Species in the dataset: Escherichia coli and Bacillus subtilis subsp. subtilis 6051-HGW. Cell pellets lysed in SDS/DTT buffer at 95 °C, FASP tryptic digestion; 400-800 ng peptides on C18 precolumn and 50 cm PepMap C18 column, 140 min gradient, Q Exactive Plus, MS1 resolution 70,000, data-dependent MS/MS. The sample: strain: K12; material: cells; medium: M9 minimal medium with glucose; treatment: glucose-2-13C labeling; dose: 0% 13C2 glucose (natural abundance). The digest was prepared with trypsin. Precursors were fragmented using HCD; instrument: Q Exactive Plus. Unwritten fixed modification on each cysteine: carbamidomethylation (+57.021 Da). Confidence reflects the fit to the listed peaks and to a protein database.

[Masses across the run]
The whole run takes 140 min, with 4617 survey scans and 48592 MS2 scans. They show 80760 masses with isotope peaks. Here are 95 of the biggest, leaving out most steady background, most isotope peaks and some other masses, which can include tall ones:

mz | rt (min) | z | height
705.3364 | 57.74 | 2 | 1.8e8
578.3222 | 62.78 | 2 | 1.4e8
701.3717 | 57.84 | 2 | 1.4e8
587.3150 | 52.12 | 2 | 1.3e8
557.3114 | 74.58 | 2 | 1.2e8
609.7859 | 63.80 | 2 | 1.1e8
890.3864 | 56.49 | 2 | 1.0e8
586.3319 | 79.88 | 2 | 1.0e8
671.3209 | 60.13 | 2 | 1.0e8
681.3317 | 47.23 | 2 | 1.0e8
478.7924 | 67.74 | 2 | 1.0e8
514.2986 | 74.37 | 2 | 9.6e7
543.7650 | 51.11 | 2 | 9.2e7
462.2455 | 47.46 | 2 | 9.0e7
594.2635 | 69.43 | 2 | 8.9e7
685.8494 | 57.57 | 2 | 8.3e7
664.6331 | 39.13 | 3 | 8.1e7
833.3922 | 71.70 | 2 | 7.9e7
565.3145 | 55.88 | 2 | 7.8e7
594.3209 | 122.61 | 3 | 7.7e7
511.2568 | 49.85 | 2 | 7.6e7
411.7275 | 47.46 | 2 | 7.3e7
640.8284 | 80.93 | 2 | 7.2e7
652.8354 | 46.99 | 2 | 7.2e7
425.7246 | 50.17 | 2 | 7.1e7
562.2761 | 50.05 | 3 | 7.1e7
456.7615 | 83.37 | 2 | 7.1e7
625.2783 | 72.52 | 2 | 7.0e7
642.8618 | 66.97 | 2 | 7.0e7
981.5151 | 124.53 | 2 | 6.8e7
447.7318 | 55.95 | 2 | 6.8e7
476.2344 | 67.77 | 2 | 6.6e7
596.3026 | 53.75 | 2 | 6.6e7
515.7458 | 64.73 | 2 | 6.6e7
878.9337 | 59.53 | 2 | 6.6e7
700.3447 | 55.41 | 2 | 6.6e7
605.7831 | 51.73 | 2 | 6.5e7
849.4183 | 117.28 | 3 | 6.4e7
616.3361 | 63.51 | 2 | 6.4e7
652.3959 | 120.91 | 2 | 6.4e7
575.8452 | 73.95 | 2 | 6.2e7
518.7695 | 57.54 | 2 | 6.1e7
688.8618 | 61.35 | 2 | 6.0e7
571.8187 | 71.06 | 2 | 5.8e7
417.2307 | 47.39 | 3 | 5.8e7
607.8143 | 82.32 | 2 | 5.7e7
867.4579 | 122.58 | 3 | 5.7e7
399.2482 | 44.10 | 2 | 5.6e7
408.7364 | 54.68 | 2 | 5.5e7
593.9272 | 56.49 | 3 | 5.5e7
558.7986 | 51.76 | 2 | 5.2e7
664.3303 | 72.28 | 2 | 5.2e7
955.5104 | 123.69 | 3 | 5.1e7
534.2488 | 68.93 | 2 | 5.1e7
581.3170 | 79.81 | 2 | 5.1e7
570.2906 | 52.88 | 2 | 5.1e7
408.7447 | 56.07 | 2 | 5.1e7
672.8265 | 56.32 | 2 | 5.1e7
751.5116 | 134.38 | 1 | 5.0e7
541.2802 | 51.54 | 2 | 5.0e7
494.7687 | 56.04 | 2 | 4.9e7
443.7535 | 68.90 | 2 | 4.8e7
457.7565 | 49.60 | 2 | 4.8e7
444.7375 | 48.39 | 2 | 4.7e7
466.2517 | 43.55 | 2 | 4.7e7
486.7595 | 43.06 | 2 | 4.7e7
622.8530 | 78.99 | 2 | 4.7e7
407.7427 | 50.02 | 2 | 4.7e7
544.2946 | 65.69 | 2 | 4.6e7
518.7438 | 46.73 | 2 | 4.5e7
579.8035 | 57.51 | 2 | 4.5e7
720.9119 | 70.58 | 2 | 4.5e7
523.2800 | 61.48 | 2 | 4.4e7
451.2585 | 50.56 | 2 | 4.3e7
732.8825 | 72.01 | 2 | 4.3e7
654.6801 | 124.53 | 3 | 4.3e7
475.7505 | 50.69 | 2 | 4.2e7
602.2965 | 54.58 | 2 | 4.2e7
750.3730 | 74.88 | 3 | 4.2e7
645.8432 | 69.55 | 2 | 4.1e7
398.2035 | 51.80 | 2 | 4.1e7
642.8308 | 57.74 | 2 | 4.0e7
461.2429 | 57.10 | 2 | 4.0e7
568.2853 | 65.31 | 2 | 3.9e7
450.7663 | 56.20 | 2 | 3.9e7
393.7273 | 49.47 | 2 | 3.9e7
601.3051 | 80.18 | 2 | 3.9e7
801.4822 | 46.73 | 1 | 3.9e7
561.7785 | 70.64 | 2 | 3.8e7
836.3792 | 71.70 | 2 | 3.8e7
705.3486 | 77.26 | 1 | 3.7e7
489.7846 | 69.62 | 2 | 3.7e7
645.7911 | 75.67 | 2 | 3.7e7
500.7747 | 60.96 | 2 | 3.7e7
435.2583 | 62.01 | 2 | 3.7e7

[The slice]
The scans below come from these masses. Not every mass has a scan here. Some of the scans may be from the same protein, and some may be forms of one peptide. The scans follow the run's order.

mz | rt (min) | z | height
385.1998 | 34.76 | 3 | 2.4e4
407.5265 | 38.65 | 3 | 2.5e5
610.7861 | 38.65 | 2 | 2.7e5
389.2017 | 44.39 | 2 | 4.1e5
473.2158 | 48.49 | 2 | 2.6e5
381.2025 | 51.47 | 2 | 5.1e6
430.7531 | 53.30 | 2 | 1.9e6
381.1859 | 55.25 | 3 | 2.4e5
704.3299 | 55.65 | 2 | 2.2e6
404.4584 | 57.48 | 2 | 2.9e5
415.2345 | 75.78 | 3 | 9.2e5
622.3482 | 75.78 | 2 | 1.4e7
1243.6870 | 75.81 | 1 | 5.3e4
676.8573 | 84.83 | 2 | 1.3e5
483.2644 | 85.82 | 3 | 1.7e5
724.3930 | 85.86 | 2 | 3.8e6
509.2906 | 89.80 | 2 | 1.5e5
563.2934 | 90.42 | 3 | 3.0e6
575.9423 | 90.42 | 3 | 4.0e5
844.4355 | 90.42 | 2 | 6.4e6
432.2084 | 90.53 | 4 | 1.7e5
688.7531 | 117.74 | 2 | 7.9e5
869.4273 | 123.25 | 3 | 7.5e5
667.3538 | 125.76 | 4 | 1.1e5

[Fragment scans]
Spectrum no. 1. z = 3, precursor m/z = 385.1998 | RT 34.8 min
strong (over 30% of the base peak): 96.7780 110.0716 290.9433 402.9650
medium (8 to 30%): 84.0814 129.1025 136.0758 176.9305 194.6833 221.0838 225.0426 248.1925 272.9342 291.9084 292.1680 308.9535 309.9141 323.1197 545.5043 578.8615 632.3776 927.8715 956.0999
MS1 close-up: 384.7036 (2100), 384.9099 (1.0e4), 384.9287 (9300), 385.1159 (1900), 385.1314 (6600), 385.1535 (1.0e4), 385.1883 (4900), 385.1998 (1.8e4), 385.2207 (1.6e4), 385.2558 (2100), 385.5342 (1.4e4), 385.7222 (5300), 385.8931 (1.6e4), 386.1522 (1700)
Fragment ions: -
Possible sequences: none found

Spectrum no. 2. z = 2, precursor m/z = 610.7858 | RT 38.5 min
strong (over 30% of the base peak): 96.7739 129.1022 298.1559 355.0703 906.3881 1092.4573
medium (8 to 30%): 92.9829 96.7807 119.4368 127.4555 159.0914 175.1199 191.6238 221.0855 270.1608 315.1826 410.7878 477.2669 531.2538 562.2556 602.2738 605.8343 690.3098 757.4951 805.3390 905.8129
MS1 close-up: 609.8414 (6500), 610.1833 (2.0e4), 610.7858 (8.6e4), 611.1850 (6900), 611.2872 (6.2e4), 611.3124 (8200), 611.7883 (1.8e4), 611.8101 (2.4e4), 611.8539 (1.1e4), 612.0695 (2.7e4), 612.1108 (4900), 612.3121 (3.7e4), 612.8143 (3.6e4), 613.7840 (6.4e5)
Fragment ions:
  175.12 y1
  562.26 y5
  690.31 y6
  805.34 y7
  906.39 y8
  1092.46 y9
  315.18 b2
  531.25 b4
  298.16 b2-NH3
  602.27 precursor-NH3^2
  159.09 W immonium
Possible sequences: {"KWTDQSGQDR": "firm"}
From: Single-stranded DNA-binding protein (ssb, P0AGE2)

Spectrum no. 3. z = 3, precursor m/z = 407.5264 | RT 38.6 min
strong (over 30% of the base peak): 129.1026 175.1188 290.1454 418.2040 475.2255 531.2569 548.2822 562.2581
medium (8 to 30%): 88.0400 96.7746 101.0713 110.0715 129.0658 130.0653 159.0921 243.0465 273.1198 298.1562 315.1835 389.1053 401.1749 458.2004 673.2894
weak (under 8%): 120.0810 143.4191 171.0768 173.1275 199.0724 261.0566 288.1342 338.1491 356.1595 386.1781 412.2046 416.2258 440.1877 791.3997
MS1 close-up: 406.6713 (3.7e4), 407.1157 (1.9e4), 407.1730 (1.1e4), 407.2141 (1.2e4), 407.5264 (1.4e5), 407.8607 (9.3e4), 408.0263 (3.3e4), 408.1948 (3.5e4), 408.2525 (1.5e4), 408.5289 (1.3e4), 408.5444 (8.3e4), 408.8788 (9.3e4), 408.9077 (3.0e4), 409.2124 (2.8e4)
The same neutral mass as scan 2, at another charge and at about the same time. The peaks in common include that scan's b2, b4, y1 and y5.
Fragment ions:
  175.12 y1
  290.15 y2
  418.20 y3
  475.23 y4
  562.26 y5
  315.18 b2
  416.23 b3
  531.26 b4
  273.12 y2-NH3
  401.17 y3-NH3
  458.20 y4-NH3
  673.29 y6-NH3
  298.16 b2-NH3
  288.13 int(WT)
  88.04 D immonium
  101.07 Q immonium
  159.09 W immonium
Possible sequences: {"KWTDQSGQDR": "firm"}
From: Single-stranded DNA-binding protein (ssb, P0AGE2)

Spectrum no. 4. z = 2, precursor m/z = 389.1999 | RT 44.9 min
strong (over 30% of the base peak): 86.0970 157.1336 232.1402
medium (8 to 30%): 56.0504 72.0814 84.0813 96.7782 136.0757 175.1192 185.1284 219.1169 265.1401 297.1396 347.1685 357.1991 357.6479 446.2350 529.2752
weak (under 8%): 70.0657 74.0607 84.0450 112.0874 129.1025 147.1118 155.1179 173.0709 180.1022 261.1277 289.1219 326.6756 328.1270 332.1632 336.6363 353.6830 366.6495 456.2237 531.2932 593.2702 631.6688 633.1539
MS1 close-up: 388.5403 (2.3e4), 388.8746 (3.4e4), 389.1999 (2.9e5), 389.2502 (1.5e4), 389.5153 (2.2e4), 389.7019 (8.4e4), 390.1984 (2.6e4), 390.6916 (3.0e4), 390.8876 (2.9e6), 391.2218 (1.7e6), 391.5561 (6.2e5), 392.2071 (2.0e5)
Fragment ions:
  175.12 y1
  446.24 y4
  593.27 y5
  297.14 y5^2
  353.68 y6^2
  185.13 b2
  332.16 b3
  529.28 y5-CH4SO
  265.14 y5-CH4SO^2
  157.13 a2
  357.20 precursor-CH4SO^2
  261.13 int(LM[+15.9949])
  84.05 E-H2O immonium
  86.10 L/I immonium
  112.09 R-NH3 immonium
Possible sequences: {"ALM[+15.9949]AEAR": "good"}
From: HTH-type transcriptional regulator SlrR (slrR, P71049, Bacillus subtilis)

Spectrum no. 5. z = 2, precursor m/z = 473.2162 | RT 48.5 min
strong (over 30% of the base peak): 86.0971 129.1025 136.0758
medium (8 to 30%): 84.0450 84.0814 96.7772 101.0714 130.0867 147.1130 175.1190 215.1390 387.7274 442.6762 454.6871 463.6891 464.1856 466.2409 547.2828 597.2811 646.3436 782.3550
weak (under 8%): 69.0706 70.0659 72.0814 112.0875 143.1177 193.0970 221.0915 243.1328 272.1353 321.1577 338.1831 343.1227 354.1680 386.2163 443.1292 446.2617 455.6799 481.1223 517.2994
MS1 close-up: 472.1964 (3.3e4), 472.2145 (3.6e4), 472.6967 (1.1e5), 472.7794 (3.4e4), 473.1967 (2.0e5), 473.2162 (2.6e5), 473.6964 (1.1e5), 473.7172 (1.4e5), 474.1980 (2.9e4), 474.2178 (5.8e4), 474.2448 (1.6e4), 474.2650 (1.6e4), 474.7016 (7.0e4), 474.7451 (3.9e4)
Fragment ions:
  175.12 y1
  338.18 y2
  466.24 y3
  597.28 y4
  782.36 y6
  221.09 b2
  193.10 a2
  321.16 a3
  84.05 Q-NH3 immonium
  101.07 Q immonium
  112.09 R-NH3 immonium
  136.08 Y immonium
Possible sequences: {"YGQMQYR": "firm"}
From: L-glyceraldehyde 3-phosphate reductase (gpr, Q8X529)

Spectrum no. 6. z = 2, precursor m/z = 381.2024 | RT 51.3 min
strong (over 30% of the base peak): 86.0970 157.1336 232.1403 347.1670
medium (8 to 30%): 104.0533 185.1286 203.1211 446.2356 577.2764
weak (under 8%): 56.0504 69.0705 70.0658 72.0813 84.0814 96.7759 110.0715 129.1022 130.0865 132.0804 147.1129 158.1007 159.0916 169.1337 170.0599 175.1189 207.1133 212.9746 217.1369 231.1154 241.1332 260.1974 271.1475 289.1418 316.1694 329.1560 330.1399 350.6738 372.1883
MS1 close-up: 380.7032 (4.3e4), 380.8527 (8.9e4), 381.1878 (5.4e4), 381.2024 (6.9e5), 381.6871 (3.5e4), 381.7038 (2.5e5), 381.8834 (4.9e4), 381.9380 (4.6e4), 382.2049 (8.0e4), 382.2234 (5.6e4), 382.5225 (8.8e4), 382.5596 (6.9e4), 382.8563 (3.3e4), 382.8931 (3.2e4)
Against scan 4, this peptide measures about 16.00 Da lighter. The peaks in common include scan 4's b2, y1 and y4. Moved by the same mass, divided by the ion's charge: that scan's b3 to 316.17, y5 to 577.28, y5^2 to 289.14.
Fragment ions:
  175.12 y1
  446.24 y4
  577.28 y5
  289.14 y5^2
  185.13 b2
  316.17 b3
  157.13 a2
  86.10 L/I immonium
  104.05 M immonium
Possible sequences: {"ALMAEAR": "tentative"}
From: HTH-type transcriptional regulator SlrR (slrR, P71049, Bacillus subtilis), if the peptide is right

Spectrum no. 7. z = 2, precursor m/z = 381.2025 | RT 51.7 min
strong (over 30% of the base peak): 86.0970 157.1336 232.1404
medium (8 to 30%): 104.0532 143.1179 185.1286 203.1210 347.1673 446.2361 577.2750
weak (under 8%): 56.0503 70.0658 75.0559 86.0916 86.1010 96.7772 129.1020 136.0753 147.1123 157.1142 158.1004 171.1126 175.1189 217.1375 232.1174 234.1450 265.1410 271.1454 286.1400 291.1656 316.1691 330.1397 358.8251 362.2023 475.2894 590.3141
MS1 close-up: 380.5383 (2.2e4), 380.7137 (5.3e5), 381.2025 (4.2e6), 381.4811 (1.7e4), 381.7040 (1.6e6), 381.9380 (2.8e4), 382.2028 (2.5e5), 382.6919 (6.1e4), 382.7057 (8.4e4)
Compared with scan 4, this peptide measures about 15.99 Da lighter. Recurring here: that scan's b2, y1 and y4. Shifted by that mass: scan 4's b3 to 316.17, y5 to 577.28.
Fragment ions:
  175.12 y1
  446.24 y4
  577.28 y5
  185.13 b2
  316.17 b3
  157.13 a2
  86.10 L/I immonium
  104.05 M immonium
Possible sequences: {"ALMAEAR": "tentative"}
From: HTH-type transcriptional regulator SlrR (slrR, P71049, Bacillus subtilis), if the peptide is right
Looks chimeric with: GIDIAGSK (2+, m/z 380.71): y1 147.11, b2 171.11, y2 234.15, b3 286.14, y3 291.17, y4 362.20, y5 475.29, y6 590.31

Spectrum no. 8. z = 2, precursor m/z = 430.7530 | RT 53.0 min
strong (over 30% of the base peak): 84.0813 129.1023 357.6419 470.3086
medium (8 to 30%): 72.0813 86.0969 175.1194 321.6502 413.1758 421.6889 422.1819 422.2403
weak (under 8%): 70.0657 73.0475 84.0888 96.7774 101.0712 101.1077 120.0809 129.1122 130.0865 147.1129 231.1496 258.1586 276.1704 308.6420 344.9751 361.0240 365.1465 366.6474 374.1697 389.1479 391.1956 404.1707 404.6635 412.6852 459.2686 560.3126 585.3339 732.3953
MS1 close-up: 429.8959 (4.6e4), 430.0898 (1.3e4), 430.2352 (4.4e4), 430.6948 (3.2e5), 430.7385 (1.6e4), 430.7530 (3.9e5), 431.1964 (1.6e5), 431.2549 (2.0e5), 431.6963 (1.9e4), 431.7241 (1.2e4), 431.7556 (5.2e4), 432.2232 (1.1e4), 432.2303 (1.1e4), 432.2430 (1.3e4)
Fragment ions:
  175.12 y1
  470.31 y4
  585.33 y5
  732.40 y6
  276.17 b2
  391.20 b3
  258.16 b2-H2O
  374.17 b3-NH3
  101.11 a1
  422.24 precursor-NH3^2
  70.07 P immonium
  72.08 V immonium
  84.08 K-NH3 immonium
  120.08 F immonium
  129.11 R immonium
Possible sequences: {"KFDPVVR": "firm"}
From: Large ribosomal subunit protein bL33 (rpmG, P0A7P1)

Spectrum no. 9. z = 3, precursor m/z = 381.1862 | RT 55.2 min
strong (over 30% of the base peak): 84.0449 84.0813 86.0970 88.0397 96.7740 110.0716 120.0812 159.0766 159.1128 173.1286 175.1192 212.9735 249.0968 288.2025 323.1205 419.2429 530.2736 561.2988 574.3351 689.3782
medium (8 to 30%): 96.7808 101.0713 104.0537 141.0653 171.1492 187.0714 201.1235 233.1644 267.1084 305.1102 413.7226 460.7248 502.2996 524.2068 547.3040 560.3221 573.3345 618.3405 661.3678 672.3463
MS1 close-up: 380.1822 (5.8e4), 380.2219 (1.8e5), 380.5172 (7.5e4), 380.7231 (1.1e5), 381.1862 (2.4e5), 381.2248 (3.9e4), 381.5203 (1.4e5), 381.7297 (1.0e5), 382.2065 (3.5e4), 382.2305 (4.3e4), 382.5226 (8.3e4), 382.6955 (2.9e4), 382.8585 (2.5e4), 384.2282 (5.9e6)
Fragment ions:
  175.12 y1
  288.20 y2
  419.24 y3
  547.30 y4
  618.34 y5
  689.38 y6
  413.72 y7^2
  187.07 b2
  524.21 b5
  530.27 y4-NH3
  672.35 y6-NH3
  88.04 a1
  159.08 a2
  249.10 int(EH-H2O)
  267.11 int(EH)
  84.04 E-H2O immonium
  86.10 L/I immonium
  101.07 Q immonium
  104.05 M immonium
  110.07 H immonium
Possible sequences: {"DAEHAAQMLR": "firm"}
From: dTTP/UTP pyrophosphatase (yhdE, P58629)

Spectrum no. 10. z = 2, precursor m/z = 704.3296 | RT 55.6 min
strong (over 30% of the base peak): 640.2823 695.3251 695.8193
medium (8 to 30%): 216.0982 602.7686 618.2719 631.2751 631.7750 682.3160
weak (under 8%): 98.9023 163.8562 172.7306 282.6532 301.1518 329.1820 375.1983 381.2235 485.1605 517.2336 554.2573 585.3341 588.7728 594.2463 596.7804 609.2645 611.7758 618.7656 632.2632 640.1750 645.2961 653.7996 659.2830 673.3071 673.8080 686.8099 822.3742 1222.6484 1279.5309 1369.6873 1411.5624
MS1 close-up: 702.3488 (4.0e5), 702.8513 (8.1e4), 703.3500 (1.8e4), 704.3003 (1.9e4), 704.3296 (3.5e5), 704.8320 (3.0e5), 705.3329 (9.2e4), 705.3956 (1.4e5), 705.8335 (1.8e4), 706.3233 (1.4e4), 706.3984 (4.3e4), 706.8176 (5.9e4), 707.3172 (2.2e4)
Fragment ions: -
Possible sequences: no confident match

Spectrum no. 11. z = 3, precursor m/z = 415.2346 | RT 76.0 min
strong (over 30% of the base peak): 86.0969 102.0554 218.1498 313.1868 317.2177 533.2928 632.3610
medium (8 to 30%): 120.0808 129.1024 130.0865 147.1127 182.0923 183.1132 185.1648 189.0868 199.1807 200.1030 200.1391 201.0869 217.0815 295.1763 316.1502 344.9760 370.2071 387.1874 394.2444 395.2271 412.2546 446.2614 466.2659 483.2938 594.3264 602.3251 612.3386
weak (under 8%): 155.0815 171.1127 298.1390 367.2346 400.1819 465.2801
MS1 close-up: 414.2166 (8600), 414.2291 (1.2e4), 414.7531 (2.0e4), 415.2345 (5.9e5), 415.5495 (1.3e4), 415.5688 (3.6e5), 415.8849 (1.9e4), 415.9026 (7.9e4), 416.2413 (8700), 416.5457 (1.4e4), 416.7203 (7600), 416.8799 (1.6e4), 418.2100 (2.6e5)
Fragment ions:
  147.11 y1
  218.15 y2
  317.22 y3
  446.26 y4
  533.29 y5
  632.36 y6
  200.10 b2
  313.19 b3
  412.25 b4
  483.29 b5
  612.34 b6
  129.10 y1-H2O
  130.09 y1-NH3
  200.14 y2-H2O
  182.09 b2-H2O
  295.18 b3-H2O
  394.24 b4-H2O
  395.23 b4-NH3
  465.28 b5-H2O
  594.33 b6-H2O
  171.11 int(VA)
  189.09 int(SE-CO)
  201.09 int(AE)
  217.08 int(SE)
  298.14 int(EVS-H2O)
  316.15 int(EVS)
  387.19 int(AEVS)
  86.10 L/I immonium
  102.06 E immonium
Possible sequences: {"QAIVAEVSEVAK": "firm"}
From: Large ribosomal subunit protein uL10 (rplJ, P0A7J5)

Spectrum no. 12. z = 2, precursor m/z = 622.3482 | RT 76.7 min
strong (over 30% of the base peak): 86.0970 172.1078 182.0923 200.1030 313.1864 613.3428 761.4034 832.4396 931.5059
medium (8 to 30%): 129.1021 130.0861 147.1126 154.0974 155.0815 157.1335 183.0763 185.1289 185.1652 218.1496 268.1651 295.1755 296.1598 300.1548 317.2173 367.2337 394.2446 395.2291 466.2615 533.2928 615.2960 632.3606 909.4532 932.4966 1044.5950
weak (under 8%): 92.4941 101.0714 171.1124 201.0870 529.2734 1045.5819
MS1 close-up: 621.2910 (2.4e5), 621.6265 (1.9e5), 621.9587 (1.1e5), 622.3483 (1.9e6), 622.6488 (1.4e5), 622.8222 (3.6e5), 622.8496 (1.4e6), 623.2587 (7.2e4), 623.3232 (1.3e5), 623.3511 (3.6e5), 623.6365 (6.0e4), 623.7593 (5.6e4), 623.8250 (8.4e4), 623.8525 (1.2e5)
Same neutral mass as scan 11, in a different charge state. Shared peaks include that scan's b2, b3, y1, y2, y3, y5 and y6.
Fragment ions:
  147.11 y1
  218.15 y2
  317.22 y3
  533.29 y5
  632.36 y6
  761.40 y7
  832.44 y8
  931.51 y9
  466.26 y9^2
  1044.60 y10
  200.10 b2
  313.19 b3
  129.10 y1-H2O
  130.09 y1-NH3
  182.09 b2-H2O
  183.08 b2-NH3
  295.18 b3-H2O
  296.16 b3-NH3
  394.24 b4-H2O
  395.23 b4-NH3
  101.07 a1
  172.11 a2
  613.34 precursor-H2O^2
  157.13 int(AI-CO)
  171.11 int(VA)
  185.13 int(AI)
  201.09 int(AE)
  300.15 int(VAE)
  86.10 L/I immonium
Possible sequences: {"QAIVAEVSEVAK": "firm"}
From: Large ribosomal subunit protein uL10 (rplJ, P0A7J5)

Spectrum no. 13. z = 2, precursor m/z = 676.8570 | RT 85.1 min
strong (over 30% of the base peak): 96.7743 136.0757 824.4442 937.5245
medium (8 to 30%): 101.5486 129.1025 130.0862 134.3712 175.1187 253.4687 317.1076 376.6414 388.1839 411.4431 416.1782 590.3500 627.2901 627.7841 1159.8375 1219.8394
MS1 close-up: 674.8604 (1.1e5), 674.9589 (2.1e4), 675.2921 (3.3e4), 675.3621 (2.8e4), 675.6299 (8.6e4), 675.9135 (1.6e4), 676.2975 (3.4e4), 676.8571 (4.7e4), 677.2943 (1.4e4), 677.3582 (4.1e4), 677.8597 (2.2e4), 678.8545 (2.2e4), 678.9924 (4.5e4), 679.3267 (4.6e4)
Fragment ions:
  590.35 y6
  824.44 y8
  937.52 y9
  317.11 b3
  416.18 b4
  129.10 y1-H2O
  130.09 y1-NH3
  388.18 a4
Possible sequences: {"SDNVIFSATGITK": "good"}
From: Fructose-1,6-bisphosphatase 1 class 2 (glpX, P0A9C9)

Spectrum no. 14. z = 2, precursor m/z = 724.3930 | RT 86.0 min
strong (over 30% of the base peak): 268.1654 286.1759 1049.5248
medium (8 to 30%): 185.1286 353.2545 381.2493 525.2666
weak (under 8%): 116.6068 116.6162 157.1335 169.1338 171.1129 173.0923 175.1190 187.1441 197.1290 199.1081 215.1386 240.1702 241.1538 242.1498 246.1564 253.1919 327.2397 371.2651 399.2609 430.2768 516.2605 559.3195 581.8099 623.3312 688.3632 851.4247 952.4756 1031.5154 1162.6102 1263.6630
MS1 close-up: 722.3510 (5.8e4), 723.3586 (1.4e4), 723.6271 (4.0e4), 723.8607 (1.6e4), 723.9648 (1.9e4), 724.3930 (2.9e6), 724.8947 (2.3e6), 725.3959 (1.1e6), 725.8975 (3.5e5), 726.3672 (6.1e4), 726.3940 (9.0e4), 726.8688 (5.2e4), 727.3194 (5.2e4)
Fragment ions:
  175.12 y1
  246.16 y2
  430.28 y4
  559.32 y5
  688.36 y6
  851.42 y7
  952.48 y8
  1049.52 y9
  525.27 y9^2
  1162.61 y10
  581.81 y10^2
  1263.66 y11
  185.13 b2
  286.18 b3
  399.26 b4
  1031.52 y9-H2O
  516.26 y9-H2O^2
  623.33 y11-H2O^2
  268.17 b3-H2O
  381.25 b4-H2O
  157.13 a2
  371.27 a4
  171.11 int(PT-CO)
  173.09 int(AT)
  187.14 int(TL-CO)
  197.13 int(TL-H2O)
  199.11 int(PT)
  215.14 int(TL)
Possible sequences: {"LATLPTYEEAIAR": "firm"}
From: Large ribosomal subunit protein uL10 (rplJ, P0A7J5)

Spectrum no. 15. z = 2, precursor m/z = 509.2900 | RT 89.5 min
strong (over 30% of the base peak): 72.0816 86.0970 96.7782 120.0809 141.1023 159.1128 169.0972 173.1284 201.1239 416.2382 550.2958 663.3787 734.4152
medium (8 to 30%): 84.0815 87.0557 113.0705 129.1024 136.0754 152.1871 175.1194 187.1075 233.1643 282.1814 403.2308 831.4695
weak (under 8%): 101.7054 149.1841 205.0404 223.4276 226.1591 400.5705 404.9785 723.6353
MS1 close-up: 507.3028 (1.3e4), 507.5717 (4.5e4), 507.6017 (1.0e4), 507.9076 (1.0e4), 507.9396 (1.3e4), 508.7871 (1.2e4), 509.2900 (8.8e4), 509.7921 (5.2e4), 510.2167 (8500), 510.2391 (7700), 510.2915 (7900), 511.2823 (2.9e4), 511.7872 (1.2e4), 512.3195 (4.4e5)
Fragment ions:
  175.12 y1
  403.23 y3
  550.30 y4
  663.38 y5
  734.42 y6
  831.47 y7
  416.24 y7^2
  187.11 b2
  169.10 b2-H2O
  159.11 a2
  282.18 int(PAI)
  72.08 V immonium
  86.10 L/I immonium
  120.08 F immonium
Possible sequences: {"SVPAIFLDR": "firm"}
From: D-glycero-beta-D-manno-heptose-1,7-bisphosphate 7-phosphatase (gmhB, P63229)

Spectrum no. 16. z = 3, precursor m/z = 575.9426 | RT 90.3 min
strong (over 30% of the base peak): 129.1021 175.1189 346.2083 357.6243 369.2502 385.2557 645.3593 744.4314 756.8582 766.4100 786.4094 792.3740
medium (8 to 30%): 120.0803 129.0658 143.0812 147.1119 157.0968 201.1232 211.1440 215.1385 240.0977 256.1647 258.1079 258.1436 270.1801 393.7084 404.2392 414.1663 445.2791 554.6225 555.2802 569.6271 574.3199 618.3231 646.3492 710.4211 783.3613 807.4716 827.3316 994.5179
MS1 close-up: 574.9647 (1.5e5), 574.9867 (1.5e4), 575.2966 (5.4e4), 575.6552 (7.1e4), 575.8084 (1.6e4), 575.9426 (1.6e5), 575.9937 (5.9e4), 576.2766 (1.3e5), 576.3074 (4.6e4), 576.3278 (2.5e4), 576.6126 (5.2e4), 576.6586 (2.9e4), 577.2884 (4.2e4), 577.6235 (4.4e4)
Fragment ions:
  175.12 y1
  618.32 y5
  786.41 y7
  393.71 y7^2
  756.86 y13^2
  792.37 y14^2
  143.08 b2
  827.33 b8
  783.36 y14-H2O^2
  120.08 F immonium
Possible sequences: {"AAAFEGELIPASQIDR with a calcium ion in place of two protons (+37.947 Da) (unlocalised)": "tentative"}
From: Large ribosomal subunit protein uL10 (rplJ, P0A7J5), if the peptide is right

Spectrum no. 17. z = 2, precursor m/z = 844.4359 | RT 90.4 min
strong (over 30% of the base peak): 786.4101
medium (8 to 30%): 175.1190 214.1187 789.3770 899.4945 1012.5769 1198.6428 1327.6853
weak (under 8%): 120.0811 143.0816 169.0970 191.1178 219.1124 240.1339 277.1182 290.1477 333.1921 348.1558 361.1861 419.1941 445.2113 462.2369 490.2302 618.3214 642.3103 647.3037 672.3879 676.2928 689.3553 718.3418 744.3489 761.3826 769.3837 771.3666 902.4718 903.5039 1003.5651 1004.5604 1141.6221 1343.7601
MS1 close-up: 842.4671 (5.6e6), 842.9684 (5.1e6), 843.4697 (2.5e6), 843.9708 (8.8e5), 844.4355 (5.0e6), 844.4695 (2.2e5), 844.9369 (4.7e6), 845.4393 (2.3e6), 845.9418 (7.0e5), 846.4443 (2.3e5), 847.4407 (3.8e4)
Fragment ions:
  175.12 y1
  290.15 y2
  618.32 y5
  689.36 y6
  786.41 y7
  899.49 y8
  1012.58 y9
  1141.62 y10
  1198.64 y11
  1327.69 y12
  143.08 b2
  214.12 b3
  361.19 b4
  490.23 b5
  676.29 b7
  789.38 b8
  769.38 y7-NH3
  771.37 b8-H2O
  333.19 a4
  462.24 a5
  761.38 a8
  169.10 int(PA)
  191.12 int(AF-CO)
  219.11 int(AF)
  277.12 int(FE)
  348.16 int(AFE)
  419.19 int(AAFE)
  120.08 F immonium
Possible sequences: {"AAAFEGELIPASQIDR": "firm"}
From: Large ribosomal subunit protein uL10 (rplJ, P0A7J5)

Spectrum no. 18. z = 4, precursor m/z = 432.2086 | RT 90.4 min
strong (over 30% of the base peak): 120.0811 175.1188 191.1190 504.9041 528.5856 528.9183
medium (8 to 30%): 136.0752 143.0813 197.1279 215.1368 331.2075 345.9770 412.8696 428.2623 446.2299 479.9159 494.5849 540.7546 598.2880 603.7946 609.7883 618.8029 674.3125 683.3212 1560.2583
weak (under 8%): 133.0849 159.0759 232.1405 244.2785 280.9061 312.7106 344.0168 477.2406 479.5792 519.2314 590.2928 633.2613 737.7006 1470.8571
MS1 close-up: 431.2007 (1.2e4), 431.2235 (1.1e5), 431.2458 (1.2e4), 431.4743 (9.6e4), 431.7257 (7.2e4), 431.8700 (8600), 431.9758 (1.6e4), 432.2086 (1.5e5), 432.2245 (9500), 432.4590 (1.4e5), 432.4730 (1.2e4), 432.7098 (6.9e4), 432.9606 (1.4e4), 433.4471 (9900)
Fragment ions:
  175.12 y1
  590.29 y10^2
  618.80 y11^2
  683.32 y12^2
  143.08 b2
  609.79 y11-H2O^2
  674.31 y12-H2O^2
  120.08 F immonium
Possible sequences: {"AAAFEGELIPASQIDR, carrying a calcium ion in place of two protons (+37.947 Da) at an undetermined site": "tentative"}
From: Large ribosomal subunit protein uL10 (rplJ, P0A7J5), if the peptide is right

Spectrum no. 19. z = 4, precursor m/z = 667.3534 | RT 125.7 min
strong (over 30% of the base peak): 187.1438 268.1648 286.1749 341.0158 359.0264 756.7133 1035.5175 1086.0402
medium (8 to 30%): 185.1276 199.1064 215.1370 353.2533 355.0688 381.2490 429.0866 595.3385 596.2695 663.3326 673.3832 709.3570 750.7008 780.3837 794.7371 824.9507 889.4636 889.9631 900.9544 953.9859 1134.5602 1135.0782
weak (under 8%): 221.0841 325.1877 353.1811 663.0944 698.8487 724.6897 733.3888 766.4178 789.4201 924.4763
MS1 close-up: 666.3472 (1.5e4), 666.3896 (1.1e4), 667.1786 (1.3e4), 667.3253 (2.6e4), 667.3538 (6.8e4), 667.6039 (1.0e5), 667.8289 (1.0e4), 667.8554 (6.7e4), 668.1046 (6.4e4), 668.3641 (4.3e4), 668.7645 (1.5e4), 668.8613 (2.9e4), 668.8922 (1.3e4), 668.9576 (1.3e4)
Compared with scan 14, the neutral mass is about 1218.61 Da heavier. Shared peaks include scan 14's b2 and b3. Moved by the same mass, divided by the ion's charge: scan 14's y9^2 to 1134.56 (y21^2 here).
Fragment ions:
  789.42 y15^2
  824.95 y16^2
  953.99 y18^2
  1035.52 y19^2
  1086.04 y20^2
  1134.56 y21^2
  756.71 y21^3
  185.13 b2
  286.17 b3
  889.46 b8
  268.16 b3-H2O
  381.25 b4-H2O
  663.09 precursor-NH3^4
  187.14 int(TL-CO)
  199.11 int(PT)
  215.14 int(TL)
Possible sequences: {"LATLPTYEEAIARLMATMKEASAGK": "good"}
From: Large ribosomal subunit protein uL10 (rplJ, P0A7J5)

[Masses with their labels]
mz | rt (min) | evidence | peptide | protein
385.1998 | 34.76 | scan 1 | not assigned | -
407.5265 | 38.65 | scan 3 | KWTDQSGQDR | ssb
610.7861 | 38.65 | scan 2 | KWTDQSGQDR | ssb
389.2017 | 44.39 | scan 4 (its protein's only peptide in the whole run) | ALM[+15.9949]AEAR | slrR (rests on one peptide)
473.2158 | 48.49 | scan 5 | YGQMQYR | gpr
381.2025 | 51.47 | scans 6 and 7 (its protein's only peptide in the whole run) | ALMAEAR (uncertain) | slrR, if the peptide is right (rests on one peptide)
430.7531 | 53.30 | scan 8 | KFDPVVR | rpmG
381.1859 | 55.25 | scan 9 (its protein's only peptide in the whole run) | DAEHAAQMLR | yhdE (rests on one peptide)
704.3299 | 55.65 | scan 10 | not assigned | -
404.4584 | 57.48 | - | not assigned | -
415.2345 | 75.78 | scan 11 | QAIVAEVSEVAK | rplJ
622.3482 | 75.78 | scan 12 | QAIVAEVSEVAK | rplJ
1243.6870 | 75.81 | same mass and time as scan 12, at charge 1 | QAIVAEVSEVAK | rplJ
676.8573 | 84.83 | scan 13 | SDNVIFSATGITK | glpX
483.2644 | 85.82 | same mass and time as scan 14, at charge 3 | LATLPTYEEAIAR | rplJ
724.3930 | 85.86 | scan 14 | LATLPTYEEAIAR | rplJ
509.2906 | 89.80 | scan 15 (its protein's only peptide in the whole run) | SVPAIFLDR | gmhB (rests on one peptide)
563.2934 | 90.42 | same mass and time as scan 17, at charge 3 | AAAFEGELIPASQIDR | rplJ
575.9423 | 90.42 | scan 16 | AAAFEGELIPASQIDR, carrying a calcium ion in place of two protons (+37.947 Da) at an undetermined site (only a guess) | rplJ, if the peptide is right
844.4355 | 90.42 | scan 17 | AAAFEGELIPASQIDR | rplJ
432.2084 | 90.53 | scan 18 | AAAFEGELIPASQIDR plus a calcium ion in place of two protons (+37.947 Da), site not determined (only a guess) | rplJ, if the peptide is right
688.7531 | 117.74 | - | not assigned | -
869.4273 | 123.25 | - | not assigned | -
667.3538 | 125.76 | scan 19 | LATLPTYEEAIARLMATMKEASAGK | rplJ

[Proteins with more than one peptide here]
- Scans 11, 12, 14, 17 and 19: 4 peptides of Large ribosomal subunit protein uL10 (rplJ, P0A7J5). These scans cover residues 9-20 and 110-150 of its 165 residues. Scans 16 and 18 may belong here too.